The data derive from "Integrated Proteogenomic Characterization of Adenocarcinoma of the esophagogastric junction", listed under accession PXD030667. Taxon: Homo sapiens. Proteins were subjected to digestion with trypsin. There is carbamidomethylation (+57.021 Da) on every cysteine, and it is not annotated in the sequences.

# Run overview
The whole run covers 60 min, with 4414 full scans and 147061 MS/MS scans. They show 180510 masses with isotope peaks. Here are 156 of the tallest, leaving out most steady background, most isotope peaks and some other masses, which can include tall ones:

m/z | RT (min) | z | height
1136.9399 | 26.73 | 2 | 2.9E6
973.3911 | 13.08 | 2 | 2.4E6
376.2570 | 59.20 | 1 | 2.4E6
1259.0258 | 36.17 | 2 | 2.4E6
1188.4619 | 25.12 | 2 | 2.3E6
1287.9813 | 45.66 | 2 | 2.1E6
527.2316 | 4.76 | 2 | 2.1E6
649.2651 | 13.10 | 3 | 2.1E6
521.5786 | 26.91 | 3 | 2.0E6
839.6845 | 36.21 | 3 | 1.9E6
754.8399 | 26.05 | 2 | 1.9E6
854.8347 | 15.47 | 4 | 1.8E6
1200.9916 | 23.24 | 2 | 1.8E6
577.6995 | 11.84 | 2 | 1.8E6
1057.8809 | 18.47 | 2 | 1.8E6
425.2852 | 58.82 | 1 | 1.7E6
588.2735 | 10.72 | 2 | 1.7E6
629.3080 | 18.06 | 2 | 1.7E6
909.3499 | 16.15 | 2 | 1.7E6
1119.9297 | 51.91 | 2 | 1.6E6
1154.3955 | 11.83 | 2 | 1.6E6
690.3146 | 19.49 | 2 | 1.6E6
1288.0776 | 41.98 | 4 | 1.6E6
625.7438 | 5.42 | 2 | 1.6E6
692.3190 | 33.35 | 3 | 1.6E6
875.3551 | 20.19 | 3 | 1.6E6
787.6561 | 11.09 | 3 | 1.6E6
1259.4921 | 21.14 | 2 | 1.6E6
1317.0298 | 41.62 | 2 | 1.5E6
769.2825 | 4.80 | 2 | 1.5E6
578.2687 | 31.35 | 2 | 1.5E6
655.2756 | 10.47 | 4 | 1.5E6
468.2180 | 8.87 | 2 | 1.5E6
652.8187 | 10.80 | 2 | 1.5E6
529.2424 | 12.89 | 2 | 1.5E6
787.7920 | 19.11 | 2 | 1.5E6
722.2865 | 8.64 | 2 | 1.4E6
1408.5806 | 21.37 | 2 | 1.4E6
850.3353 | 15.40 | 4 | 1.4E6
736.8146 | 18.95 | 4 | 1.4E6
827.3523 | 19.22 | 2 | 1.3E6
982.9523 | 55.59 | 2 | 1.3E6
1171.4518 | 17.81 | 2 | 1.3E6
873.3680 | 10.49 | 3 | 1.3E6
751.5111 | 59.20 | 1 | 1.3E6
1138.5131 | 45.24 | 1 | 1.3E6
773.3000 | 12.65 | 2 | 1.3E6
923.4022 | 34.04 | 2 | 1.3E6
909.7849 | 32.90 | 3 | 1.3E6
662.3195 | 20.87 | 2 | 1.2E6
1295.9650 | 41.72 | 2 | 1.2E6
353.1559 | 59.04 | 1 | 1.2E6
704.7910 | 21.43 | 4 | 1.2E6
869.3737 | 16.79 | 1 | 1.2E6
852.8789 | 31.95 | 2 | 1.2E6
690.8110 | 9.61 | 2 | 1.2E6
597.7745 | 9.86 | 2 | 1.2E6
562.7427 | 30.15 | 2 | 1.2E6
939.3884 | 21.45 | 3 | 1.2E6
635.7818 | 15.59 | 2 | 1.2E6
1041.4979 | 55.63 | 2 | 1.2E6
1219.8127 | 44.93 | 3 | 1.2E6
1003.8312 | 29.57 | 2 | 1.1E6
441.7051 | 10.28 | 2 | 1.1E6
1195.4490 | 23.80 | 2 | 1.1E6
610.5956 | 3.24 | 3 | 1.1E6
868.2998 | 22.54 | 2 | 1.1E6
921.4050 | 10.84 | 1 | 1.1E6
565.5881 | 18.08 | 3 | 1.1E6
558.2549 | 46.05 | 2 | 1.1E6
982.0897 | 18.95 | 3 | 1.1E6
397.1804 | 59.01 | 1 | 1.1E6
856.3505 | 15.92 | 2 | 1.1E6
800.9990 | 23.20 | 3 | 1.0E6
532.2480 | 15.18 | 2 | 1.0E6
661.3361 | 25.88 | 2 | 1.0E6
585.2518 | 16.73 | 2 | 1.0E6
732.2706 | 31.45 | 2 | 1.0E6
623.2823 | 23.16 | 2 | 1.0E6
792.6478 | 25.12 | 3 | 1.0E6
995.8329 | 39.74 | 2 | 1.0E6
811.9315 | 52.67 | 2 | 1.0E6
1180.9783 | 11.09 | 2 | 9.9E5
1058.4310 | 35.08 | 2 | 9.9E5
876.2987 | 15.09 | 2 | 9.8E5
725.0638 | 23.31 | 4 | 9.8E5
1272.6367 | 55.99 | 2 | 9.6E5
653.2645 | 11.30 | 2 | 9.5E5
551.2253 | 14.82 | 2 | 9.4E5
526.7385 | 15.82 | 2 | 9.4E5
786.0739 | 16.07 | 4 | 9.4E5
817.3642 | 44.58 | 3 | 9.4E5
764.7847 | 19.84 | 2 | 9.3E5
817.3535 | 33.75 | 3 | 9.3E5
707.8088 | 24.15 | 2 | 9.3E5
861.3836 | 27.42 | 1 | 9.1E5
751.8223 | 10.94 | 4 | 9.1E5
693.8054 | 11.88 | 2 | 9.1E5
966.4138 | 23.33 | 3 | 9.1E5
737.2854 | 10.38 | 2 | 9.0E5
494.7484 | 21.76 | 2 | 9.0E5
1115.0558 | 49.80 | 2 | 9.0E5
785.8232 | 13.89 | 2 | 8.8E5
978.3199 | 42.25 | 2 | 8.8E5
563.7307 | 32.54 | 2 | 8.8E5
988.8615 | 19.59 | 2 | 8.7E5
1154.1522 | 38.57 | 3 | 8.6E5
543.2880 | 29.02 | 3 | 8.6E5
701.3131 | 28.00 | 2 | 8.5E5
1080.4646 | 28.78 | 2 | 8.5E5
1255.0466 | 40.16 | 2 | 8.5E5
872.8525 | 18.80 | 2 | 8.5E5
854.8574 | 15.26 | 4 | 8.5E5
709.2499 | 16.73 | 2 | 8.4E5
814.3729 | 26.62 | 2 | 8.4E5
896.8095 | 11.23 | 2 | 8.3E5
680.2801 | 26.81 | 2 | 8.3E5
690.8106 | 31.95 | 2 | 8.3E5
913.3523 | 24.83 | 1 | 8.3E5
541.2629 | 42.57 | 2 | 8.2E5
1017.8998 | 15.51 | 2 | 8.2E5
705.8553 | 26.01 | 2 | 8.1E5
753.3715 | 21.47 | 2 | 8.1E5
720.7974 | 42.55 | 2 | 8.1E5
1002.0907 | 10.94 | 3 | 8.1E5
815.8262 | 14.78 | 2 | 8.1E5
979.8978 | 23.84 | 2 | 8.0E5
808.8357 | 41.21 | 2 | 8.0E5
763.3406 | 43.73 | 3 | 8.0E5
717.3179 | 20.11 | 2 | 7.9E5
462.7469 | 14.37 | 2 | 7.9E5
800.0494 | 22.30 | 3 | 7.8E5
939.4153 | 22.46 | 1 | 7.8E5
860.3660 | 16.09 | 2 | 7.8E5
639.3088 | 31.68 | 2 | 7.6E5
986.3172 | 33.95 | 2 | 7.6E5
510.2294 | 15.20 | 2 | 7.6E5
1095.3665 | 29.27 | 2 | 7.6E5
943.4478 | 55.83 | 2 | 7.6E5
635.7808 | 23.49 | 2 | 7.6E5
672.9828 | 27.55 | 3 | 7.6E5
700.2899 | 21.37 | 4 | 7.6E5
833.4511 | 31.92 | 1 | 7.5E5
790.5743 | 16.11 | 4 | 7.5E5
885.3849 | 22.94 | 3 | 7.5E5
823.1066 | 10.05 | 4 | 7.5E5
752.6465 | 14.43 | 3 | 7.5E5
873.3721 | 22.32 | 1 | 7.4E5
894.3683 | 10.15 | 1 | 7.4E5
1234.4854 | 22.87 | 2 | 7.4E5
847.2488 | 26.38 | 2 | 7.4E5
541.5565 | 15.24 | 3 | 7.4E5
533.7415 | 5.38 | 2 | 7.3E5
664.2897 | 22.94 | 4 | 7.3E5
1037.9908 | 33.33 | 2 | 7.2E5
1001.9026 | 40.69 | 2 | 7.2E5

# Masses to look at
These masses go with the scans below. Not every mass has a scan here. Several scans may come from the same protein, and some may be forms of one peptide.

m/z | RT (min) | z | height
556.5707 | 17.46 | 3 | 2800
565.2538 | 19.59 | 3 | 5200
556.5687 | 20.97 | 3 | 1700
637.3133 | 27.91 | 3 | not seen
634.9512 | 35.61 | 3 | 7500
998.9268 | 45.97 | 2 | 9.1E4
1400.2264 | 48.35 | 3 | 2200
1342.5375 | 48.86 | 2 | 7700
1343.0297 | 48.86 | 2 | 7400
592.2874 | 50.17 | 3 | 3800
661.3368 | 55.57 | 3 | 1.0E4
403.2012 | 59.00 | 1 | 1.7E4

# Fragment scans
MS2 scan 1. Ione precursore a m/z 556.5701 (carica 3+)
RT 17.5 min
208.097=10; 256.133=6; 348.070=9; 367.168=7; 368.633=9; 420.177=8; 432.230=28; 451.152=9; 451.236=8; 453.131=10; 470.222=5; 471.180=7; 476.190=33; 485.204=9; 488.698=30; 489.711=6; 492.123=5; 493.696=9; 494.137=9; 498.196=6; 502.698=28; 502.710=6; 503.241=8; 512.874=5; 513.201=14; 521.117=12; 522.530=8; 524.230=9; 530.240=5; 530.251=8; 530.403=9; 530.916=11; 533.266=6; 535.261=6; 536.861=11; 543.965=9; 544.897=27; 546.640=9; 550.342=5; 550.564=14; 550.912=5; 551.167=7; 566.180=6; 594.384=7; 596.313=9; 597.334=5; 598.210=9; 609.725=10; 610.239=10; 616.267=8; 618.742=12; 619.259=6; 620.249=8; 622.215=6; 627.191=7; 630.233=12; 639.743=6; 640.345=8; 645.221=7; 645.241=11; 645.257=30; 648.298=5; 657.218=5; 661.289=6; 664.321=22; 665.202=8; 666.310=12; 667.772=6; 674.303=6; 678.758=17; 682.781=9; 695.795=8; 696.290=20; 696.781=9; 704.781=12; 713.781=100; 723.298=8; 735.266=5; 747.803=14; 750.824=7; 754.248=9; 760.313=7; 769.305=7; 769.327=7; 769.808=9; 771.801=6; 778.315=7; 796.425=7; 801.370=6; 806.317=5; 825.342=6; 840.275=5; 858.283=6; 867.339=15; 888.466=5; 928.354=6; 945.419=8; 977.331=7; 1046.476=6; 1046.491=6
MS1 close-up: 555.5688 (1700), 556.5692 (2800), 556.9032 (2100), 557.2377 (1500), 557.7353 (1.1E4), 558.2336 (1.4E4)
Leading candidate: LQHY[+79.9663]TSGHMTPGMK, almost certain, 99%
Protein: Ephrin type-B receptor 2 (EPHB2, P29323)
Ions assigned: 432.230 is y4; 476.190 is y12^3+; 493.696 is b8-H2O^2+; 502.698 is b8^2+; 533.266 is y5; 550.564 is p-H2O^3+; 610.239 is b10-NH3^2+; 618.742 is b10^2+; 645.257 is y11^2+; 664.321 is y6; 695.795 is b12^2+; 704.781 is y12-H2O^2+; 713.781 is y12^2+; 723.298 is b5; 769.305 is y13-NH3^2+; 769.808 is y13-NH3^2+ iso1; 801.370 is y7; 867.339 is b7; 945.419 is y9; 1046.476 is y10

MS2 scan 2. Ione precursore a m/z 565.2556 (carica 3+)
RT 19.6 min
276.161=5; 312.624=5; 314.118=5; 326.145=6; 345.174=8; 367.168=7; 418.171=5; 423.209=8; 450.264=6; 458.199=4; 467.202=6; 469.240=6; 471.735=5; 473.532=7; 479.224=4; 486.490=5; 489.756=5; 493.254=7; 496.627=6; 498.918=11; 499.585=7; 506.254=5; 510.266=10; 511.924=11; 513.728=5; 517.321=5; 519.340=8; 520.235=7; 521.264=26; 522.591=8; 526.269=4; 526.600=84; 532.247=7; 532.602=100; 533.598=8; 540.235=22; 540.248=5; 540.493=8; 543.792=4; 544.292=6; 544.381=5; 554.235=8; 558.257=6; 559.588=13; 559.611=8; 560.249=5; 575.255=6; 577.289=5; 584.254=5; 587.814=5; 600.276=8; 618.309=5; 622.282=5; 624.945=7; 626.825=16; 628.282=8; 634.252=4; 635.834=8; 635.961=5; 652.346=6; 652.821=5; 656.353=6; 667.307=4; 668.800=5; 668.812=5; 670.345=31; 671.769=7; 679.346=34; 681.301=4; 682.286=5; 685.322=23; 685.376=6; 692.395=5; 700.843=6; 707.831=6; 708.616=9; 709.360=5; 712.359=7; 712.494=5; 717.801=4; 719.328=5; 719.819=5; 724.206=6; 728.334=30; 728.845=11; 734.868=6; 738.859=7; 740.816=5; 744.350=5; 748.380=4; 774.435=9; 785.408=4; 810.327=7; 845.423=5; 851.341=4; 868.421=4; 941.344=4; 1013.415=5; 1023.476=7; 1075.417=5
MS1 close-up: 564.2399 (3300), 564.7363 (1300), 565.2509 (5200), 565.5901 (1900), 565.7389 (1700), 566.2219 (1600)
Leading candidate: THSPSS[+79.9663]KDEQSIGLK, about even, 60%; alternatively THSPS[+79.9663]SKDEQSIGLK, less likely, 15%; alternatively THSPSSKDEQS[+79.9663]IGLK, less likely, 10%
The doubt is over which residue is modified.
Protein: Receptor-type tyrosine-protein phosphatase F (PTPRF, P10586)
Ions assigned (first sequence): 326.145 is b3; 532.602 is p-H3PO4^3+; 540.235 is b10-H3PO4^2+; 543.792 is y10-H3PO4^2+; 559.588 is p-NH3^3+; 635.834 is y12-H3PO4^2+; 668.812 is b13-H3PO4^2+; 679.346 is y13-H3PO4^2+; 717.801 is b13^2+; 719.328 is y13-H2O^2+; 719.819 is y13-NH3^2+; 728.334 is y13^2+; 774.435 is y7

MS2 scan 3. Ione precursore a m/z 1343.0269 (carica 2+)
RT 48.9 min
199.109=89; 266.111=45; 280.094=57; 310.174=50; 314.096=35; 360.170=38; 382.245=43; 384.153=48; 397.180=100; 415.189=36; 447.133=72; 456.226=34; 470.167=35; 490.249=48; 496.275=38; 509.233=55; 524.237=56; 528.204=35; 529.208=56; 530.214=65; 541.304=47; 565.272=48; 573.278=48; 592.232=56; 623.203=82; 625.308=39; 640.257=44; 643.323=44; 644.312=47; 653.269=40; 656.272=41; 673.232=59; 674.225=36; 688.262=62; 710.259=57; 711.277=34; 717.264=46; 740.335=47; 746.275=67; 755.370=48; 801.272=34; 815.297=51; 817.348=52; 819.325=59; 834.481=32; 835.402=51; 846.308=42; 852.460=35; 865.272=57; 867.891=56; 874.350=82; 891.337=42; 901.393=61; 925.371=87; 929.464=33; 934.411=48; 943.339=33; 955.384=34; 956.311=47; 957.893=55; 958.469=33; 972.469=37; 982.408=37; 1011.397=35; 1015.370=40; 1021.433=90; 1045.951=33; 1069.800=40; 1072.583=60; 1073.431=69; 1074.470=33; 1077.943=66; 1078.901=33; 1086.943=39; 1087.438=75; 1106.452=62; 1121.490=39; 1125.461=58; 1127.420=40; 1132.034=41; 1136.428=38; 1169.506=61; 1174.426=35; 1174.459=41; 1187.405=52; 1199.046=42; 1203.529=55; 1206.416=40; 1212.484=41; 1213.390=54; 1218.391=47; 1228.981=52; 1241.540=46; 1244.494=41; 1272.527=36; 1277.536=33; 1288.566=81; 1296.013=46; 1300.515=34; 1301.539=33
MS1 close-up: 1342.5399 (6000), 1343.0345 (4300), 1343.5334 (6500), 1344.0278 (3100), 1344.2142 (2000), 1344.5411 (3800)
Leading candidate: LDWPEDSEDSLSSGGSDS[+79.9663]DESVYK at M+1, less likely, 35%; alternatively LDWPEDSEDSLSSGGS[+79.9663]DSDESVYK at M+1, less likely, 30%
The doubt is over which residue is modified.
Protein: GTP-binding protein RAD (RRAD, P55042), if the peptide is right
Ions assigned (first sequence): 310.174 is y2; 397.180 is b3-H2O; 496.275 is y4; 625.308 is y5; 740.335 is y6; 1087.438 is b9; 1125.461 is y11-H3PO4; 1174.459 is b10; 1206.416 is y11-NH3; 1212.484 is y12-H3PO4

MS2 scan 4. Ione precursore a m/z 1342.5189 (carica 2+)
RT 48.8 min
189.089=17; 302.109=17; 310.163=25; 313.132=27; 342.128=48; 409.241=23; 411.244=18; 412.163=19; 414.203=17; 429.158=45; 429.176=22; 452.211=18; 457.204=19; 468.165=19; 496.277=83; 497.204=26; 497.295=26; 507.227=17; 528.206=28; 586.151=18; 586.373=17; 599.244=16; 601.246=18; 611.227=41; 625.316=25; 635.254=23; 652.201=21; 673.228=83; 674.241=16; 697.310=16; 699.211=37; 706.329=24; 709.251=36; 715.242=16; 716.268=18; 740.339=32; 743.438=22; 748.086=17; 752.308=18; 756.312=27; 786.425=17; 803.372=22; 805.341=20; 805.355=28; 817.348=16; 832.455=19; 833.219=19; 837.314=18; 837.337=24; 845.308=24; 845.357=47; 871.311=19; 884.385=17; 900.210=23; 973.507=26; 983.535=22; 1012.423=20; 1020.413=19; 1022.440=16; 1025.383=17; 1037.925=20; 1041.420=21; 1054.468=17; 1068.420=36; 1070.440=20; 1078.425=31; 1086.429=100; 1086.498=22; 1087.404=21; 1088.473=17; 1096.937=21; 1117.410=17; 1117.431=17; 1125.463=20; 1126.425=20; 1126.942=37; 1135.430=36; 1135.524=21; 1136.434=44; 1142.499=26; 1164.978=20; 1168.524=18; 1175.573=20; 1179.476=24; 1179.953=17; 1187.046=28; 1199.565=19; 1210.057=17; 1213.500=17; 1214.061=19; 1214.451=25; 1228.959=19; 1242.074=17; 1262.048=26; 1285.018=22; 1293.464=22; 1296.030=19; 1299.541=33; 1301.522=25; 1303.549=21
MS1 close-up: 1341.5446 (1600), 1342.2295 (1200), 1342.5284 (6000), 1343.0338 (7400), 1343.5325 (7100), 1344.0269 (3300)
Leading candidate: LDWPEDSEDSLSSGGSDS[+79.9663]DESVYK, about even, 55%; alternatively LDWPEDSEDSLSSGGS[+79.9663]DSDESVYK, less likely, 30%
The doubt is over which residue is modified.
Protein: GTP-binding protein RAD (RRAD, P55042)
Ions assigned (first sequence): 409.241 is y3; 496.277 is y4; 625.316 is y5; 740.339 is y6; 756.312 is b6; 1037.925 is y20-H3PO4^2+; 1068.420 is y10-H3PO4; 1086.429 is y21-H3PO4^2+; 1087.404 is b9; 1125.463 is y11-H3PO4; 1126.425 is y21-H2O^2+; 1135.430 is y21^2+; 1179.476 is y22-H3PO4^2+; 1293.464 is y12-NH3; 1299.541 is y13-H3PO4

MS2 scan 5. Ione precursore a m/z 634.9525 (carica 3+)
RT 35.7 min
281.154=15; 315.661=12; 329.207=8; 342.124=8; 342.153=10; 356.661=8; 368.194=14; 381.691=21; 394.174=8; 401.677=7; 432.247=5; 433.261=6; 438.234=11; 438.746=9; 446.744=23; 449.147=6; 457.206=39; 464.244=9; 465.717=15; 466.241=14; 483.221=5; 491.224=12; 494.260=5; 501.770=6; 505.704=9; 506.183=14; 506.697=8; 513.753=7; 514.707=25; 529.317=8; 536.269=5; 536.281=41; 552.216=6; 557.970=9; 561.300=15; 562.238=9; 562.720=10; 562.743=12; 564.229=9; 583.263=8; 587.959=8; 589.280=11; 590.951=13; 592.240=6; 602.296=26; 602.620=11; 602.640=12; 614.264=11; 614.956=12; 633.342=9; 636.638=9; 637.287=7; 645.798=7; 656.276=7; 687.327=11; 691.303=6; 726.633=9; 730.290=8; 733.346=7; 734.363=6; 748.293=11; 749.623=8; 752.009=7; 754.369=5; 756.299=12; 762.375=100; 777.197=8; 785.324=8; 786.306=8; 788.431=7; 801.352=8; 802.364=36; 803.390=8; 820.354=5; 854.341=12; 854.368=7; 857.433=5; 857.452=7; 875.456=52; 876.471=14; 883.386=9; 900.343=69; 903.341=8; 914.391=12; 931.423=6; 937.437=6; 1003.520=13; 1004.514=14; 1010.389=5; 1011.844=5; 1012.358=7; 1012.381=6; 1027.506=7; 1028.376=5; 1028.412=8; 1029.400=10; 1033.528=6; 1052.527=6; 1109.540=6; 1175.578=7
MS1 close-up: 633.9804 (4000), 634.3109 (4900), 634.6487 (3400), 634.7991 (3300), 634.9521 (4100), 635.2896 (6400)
Leading candidate: none found

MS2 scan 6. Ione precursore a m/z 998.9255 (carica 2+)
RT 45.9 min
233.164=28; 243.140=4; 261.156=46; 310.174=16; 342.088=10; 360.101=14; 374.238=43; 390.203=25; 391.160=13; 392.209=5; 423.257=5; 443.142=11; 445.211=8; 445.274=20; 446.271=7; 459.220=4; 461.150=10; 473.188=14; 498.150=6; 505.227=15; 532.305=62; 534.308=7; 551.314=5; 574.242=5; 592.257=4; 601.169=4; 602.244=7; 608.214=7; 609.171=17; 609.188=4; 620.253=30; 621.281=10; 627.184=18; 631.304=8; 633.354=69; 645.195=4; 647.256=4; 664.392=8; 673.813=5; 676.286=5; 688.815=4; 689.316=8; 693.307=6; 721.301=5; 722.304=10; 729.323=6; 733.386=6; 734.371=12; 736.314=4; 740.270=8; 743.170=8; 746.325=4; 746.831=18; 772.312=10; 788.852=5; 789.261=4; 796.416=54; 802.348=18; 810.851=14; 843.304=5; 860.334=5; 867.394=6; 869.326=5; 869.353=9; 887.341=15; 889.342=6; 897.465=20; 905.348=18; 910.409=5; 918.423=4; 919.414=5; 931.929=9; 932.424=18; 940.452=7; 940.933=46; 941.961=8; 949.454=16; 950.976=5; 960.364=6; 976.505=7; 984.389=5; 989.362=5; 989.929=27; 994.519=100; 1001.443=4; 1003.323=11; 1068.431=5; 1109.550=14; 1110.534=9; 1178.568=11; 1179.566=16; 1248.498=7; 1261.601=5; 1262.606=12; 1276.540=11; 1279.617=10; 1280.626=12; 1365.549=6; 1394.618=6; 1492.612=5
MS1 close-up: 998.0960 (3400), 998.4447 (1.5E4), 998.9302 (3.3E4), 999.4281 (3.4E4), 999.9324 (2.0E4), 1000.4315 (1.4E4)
Leading candidate: FLEDDTS[+79.9663]DPTYTSALGGK, almost certain, 99%
Protein: Ephrin type-B receptor 2 (EPHB2, P29323)
Ions assigned: 233.164 is a2; 261.156 is b2; 360.101 is internal EDD; 374.238 is y4; 390.203 is b3; 445.274 is y5; 461.150 is internal EDDT; 473.188 is internal LEDD; 505.227 is b4; 532.305 is y6; 592.257 is a5; 602.244 is b5-H2O; 620.253 is b5; 621.281 is internal PTYTSA; 633.354 is y7; 693.307 is a6; 721.301 is b6; 796.416 is y8; 860.334 is y16-NH3^2+; 897.465 is y9; 905.348 is b8-H3PO4; 976.505 is y10-H2O; 994.519 is y10; 1003.323 is b8; 1109.550 is y11; 1178.568 is y12-H3PO4; 1179.566 is y12-H3PO4 iso1; 1276.540 is y12; 1279.617 is y13-H3PO4; 1280.626 is y13-H3PO4 iso1; 1492.612 is y14

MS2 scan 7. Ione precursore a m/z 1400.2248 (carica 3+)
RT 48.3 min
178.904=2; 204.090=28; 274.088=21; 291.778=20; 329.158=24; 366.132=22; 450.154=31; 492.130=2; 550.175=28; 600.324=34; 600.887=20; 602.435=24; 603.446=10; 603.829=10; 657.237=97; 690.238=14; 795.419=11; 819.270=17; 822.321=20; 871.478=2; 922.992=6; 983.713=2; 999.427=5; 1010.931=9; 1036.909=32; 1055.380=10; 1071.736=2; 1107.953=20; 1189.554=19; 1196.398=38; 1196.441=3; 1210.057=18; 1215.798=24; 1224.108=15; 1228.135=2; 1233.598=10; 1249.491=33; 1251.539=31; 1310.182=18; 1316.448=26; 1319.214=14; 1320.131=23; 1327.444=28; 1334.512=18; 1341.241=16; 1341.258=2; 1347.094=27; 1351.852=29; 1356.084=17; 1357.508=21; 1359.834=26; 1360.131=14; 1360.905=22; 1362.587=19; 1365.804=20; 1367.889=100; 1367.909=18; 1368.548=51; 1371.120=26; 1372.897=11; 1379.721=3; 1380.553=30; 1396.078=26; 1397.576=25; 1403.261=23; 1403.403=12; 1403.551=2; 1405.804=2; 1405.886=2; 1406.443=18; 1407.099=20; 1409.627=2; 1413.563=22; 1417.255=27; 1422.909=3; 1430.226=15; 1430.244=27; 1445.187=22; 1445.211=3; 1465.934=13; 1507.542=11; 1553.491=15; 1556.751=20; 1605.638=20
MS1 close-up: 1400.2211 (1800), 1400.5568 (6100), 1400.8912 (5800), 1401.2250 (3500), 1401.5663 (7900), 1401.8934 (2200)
Leading candidate: none found

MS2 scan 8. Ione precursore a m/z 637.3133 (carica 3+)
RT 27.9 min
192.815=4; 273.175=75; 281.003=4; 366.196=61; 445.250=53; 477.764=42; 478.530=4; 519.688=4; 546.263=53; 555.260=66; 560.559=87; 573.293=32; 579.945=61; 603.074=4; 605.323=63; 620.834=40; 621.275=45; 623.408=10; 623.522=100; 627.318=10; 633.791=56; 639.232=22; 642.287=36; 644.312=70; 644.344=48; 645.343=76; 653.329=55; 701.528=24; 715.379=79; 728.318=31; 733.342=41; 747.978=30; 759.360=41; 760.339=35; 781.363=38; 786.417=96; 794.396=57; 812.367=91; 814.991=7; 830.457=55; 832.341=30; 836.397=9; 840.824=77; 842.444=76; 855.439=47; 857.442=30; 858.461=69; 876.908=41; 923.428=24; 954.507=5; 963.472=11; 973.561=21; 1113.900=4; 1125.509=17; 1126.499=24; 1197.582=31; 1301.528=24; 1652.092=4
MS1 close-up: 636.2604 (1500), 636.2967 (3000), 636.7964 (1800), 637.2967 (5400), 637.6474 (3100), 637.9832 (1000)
Leading candidate: GS[+79.9663]PGQRPPVPAAAAAGAQAR, highly likely, 90%
Protein: Ankyrin repeat domain-containing protein SOWAHB (SOWAHB, A6NEL2)
Ions assigned: 445.250 is y4; 477.764 is y11^2+; 627.318 is y7-NH3; 633.791 is b13^2+; 644.344 is y7; 715.379 is y8; 733.342 is b16^2+; 786.417 is y9; 857.442 is y10; 858.461 is b9-H3PO4; 954.507 is y11

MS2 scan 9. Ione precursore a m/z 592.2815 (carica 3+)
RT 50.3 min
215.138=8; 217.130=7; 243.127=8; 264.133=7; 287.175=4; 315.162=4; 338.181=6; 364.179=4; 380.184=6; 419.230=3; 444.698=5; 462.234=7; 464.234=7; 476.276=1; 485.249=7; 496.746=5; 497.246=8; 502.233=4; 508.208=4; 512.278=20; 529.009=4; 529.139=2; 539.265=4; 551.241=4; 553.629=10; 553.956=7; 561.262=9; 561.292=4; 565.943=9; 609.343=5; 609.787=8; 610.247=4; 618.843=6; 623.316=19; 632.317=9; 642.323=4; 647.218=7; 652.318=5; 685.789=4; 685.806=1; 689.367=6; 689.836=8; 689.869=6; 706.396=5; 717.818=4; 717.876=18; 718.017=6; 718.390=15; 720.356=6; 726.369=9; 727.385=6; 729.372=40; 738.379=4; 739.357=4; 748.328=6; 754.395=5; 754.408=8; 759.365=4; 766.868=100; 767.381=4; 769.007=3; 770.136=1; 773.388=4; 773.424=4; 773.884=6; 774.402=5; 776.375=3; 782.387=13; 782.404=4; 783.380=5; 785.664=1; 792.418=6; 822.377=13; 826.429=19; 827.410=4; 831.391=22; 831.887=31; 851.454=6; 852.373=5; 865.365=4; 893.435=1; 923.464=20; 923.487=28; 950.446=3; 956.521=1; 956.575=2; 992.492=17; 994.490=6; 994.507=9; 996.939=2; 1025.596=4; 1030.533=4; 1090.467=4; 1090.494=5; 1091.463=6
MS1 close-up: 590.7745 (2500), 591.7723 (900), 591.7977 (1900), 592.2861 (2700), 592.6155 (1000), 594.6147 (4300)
Leading candidate: LEGGSLKS[+79.9663]PPPFFYR, almost certain, 99%
Protein: Protein phosphatase Slingshot homolog 1 (SSH1, Q8WYL5)
Ions assigned: 215.138 is a2; 243.127 is y3^2+; 338.181 is y2; 462.234 is y7^2+; 485.249 is y3; 496.746 is y8-H3PO4^2+; 609.787 is y9^2+; 632.317 is y4; 689.367 is y12-H3PO4^2+; 689.869 is y12-H3PO4^2+ iso1; 717.876 is y13-H3PO4^2+; 729.372 is y5; 754.408 is b8-H3PO4; 766.868 is y13^2+; 782.404 is y14-H3PO4^2+; 822.377 is y14-H2O^2+; 826.429 is y6; 831.391 is y14^2+; 831.887 is y14^2+ iso1; 851.454 is b9-H3PO4; 852.373 is b8; 923.487 is y7; 992.492 is y8-H3PO4; 1090.467 is y8

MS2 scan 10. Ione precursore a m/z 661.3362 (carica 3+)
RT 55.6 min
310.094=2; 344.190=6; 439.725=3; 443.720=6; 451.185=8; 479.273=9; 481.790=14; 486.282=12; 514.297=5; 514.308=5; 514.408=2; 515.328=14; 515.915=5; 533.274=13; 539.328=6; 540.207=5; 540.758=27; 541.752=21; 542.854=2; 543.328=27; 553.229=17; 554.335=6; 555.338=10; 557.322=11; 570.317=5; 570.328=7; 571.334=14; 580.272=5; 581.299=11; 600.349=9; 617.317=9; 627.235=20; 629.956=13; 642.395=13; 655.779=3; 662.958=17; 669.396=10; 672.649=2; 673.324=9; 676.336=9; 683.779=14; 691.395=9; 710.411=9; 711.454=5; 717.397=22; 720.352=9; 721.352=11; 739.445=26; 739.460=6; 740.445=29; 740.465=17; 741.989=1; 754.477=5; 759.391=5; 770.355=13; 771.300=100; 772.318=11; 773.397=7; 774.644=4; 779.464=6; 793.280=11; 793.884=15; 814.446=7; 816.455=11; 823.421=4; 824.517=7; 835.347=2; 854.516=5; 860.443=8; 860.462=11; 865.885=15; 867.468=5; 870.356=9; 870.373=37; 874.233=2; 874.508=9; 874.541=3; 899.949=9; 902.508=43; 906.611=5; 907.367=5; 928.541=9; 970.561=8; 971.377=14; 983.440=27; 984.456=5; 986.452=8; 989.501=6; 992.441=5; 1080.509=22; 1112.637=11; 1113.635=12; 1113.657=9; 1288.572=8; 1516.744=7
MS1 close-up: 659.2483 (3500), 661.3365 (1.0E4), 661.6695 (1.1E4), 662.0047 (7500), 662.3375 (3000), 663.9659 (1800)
Leading candidate: GKPIFPVYPLVGSSS[+79.9663]PTR, more likely than not, 70%; alternatively GKPIFPVYPLVGSS[+79.9663]SPTR, less likely, 5%; alternatively GKPIFPVYPLVGSSSPT[+79.9663]R, less likely, 5%
The doubt is over which residue is modified.
Protein: Ankyrin repeat domain-containing protein SOWAHB (SOWAHB, A6NEL2)
Ions assigned (first sequence): 540.207 is y4; 540.758 is y10^2+; 543.328 is b5; 554.335 is internal PIFPV; 570.328 is internal PVYPL; 669.396 is b13-H2O^2+; 673.324 is y7-H3PO4; 711.454 is a7; 717.397 is internal PIFPVY; 720.352 is y13^2+; 739.445 is b7; 771.300 is y7; 793.884 is y14^2+; 870.373 is y8; 902.508 is b8; 983.440 is y9; 1080.509 is y10; 1112.637 is b10; 1113.635 is b10 iso1

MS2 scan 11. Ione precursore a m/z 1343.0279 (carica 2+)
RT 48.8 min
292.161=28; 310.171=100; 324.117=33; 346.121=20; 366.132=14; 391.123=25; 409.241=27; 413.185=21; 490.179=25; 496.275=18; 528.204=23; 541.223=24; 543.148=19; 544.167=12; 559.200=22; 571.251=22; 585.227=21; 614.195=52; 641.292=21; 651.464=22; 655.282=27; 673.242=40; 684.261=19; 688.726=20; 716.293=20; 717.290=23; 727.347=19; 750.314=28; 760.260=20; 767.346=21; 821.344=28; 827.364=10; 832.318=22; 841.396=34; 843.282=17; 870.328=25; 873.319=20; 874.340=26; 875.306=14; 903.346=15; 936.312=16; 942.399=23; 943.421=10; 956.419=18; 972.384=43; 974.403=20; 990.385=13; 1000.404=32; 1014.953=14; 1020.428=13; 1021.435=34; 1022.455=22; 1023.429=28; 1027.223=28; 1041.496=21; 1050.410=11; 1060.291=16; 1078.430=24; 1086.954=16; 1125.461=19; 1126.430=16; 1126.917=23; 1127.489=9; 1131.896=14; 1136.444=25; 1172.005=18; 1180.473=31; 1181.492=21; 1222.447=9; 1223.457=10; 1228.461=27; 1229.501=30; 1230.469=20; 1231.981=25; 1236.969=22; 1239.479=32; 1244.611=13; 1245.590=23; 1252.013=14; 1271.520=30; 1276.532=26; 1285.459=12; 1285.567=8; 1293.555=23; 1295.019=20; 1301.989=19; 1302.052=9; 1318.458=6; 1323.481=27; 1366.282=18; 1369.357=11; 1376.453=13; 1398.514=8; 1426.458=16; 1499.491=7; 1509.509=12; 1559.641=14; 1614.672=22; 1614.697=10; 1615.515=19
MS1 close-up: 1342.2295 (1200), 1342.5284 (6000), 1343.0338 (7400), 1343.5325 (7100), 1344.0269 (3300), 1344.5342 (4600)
Leading candidate: LDWPEDSEDSLSSGGS[+79.9663]DSDESVYK at M+1, more likely than not, 80%
Protein: GTP-binding protein RAD (RRAD, P55042), if the peptide is right
Ions assigned: 292.161 is y2-H2O; 310.171 is y2; 409.241 is y3; 496.275 is y4; 528.204 is internal DWPE; 641.292 is b5; 750.314 is y15-H3PO4^2+; 827.364 is y7; 942.399 is y8; 972.384 is b8; 1125.461 is y11-H3PO4; 1126.430 is y21-H2O^2+; 1126.917 is y21-NH3^2+; 1223.457 is y11; 1228.461 is y22^2+; 1236.969 is y23-H3PO4^2+; 1293.555 is p-H3PO4^2+; 1614.672 is y16-H3PO4

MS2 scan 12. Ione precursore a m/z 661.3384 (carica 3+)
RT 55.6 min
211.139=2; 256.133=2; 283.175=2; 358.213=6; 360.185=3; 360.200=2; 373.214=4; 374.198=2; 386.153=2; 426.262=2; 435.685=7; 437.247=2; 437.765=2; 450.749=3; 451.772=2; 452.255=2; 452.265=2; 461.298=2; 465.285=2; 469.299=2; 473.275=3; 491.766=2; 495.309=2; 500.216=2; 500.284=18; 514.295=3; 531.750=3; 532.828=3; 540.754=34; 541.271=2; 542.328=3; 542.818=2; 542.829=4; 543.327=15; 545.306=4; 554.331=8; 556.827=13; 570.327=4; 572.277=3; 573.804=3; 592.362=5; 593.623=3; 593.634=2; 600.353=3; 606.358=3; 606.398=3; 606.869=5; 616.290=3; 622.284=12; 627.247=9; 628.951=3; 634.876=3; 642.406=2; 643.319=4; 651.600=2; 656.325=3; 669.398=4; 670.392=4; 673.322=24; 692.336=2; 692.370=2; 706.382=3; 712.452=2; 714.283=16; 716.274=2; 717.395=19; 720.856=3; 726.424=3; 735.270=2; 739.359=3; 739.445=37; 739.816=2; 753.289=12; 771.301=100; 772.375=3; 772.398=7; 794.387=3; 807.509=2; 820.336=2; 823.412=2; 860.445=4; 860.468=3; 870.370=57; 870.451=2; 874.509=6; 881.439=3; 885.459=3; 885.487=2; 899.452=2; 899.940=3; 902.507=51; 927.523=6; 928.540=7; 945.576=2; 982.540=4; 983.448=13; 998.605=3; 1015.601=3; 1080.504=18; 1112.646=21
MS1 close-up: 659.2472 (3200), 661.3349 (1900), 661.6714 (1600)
Leading candidate: GKPIFPVYPLVGSSS[+79.9663]PTR, highly likely, 85%; alternatively GKPIFPVYPLVGSS[+79.9663]SPTR, less likely, 10%
The doubt is over which residue is modified.
Protein: Ankyrin repeat domain-containing protein SOWAHB (SOWAHB, A6NEL2)
Ions assigned (first sequence): 283.175 is b3; 358.213 is internal PIF; 373.214 is y3; 386.153 is y7^2+; 435.685 is y8^2+; 473.275 is internal VYPL; 491.766 is b9-NH3^2+; 500.284 is b9^2+; 531.750 is y10-H2O^2+; 540.754 is y10^2+; 543.327 is b5; 554.331 is internal PIFPV; 556.827 is b10^2+; 570.327 is internal PVYPL; 606.358 is b11^2+; 622.284 is y11^2+; 627.247 is y5; 634.876 is b12^2+; 669.398 is internal PVYPLV; 673.322 is y7-H3PO4; 714.283 is y6; 717.395 is internal PIFPVY; 739.445 is b7; 753.289 is y7-H2O; 771.301 is y7; 772.398 is y8-H3PO4; 870.370 is y8; 874.509 is a8; 885.487 is b8-NH3; 902.507 is b8; 982.540 is b9-NH3; 983.448 is y9; 1080.504 is y10; 1112.646 is b10

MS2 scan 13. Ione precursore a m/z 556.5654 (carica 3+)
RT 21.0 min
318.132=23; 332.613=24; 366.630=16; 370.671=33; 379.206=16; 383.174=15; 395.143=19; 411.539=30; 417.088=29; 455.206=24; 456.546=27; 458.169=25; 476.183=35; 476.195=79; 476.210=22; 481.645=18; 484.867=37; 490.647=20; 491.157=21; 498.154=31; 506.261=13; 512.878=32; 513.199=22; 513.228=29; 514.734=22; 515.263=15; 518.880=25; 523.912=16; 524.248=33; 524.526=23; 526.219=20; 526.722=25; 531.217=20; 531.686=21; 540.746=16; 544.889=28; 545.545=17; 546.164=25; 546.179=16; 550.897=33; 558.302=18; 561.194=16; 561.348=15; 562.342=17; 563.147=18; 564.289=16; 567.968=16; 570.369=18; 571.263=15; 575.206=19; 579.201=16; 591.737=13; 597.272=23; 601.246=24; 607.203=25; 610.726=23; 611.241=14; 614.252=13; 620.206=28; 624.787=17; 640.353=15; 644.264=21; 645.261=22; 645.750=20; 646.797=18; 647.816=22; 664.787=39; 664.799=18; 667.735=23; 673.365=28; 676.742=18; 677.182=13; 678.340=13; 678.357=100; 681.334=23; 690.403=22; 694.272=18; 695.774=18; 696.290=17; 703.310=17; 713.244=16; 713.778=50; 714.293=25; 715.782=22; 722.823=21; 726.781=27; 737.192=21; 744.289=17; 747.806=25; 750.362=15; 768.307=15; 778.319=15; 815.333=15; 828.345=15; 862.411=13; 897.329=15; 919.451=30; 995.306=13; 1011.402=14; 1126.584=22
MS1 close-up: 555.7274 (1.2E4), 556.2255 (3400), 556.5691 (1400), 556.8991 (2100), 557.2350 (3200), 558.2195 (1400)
Leading candidate: LQHYTSGHMT[+79.9663]PGMK, highly likely, 85%
Protein: Ephrin type-B receptor 2 (EPHB2, P29323)
Ions assigned: 379.206 is b3; 513.199 is y9^2+; 514.734 is y10-H3PO4^2+; 515.263 is y5-H3PO4; 518.880 is y13^3+; 523.912 is p-H3PO4^3+; 550.897 is p-NH3^3+; 645.261 is y11^2+; 646.797 is b12-H3PO4^2+; 664.799 is y12-H3PO4^2+; 695.774 is b12^2+; 713.778 is y12^2+; 744.289 is y6

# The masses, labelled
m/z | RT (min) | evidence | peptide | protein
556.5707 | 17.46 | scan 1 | LQHY[+79.9663]TSGHMTPGMK | EPHB2
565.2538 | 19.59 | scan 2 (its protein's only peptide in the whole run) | THSPSS[+79.9663]KDEQSIGLK (site uncertain) | PTPRF (rests on one peptide)
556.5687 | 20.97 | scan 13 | LQHYTSGHMT[+79.9663]PGMK | EPHB2
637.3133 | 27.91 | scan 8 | GS[+79.9663]PGQRPPVPAAAAAGAQAR | SOWAHB
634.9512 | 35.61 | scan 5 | no label | -
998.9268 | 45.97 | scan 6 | FLEDDTS[+79.9663]DPTYTSALGGK | EPHB2
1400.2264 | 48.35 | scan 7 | no label | -
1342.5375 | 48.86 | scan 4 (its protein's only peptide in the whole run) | LDWPEDSEDSLSSGGSDS[+79.9663]DESVYK (site uncertain) | RRAD (rests on one peptide)
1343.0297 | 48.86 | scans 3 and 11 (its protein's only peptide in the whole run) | LDWPEDSEDSLSSGGS[+79.9663]DSDESVYK at M+1 (uncertain) | RRAD, if the peptide is right (rests on one peptide)
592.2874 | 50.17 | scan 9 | LEGGSLKS[+79.9663]PPPFFYR | SSH1
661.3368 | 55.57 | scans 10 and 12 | GKPIFPVYPLVGSSS[+79.9663]PTR (site uncertain) | SOWAHB
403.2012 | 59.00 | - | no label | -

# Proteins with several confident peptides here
- Scans 1, 6 and 13: 2 peptides of Ephrin type-B receptor 2 (EPHB2, P29323). These scans cover residues 581-594 and 770-787 of its 1055 residues.
- Scans 8, 10 and 12: 2 peptides of Ankyrin repeat domain-containing protein SOWAHB (SOWAHB, A6NEL2). These scans cover residues 165-184 and 728-745 of its 793 residues.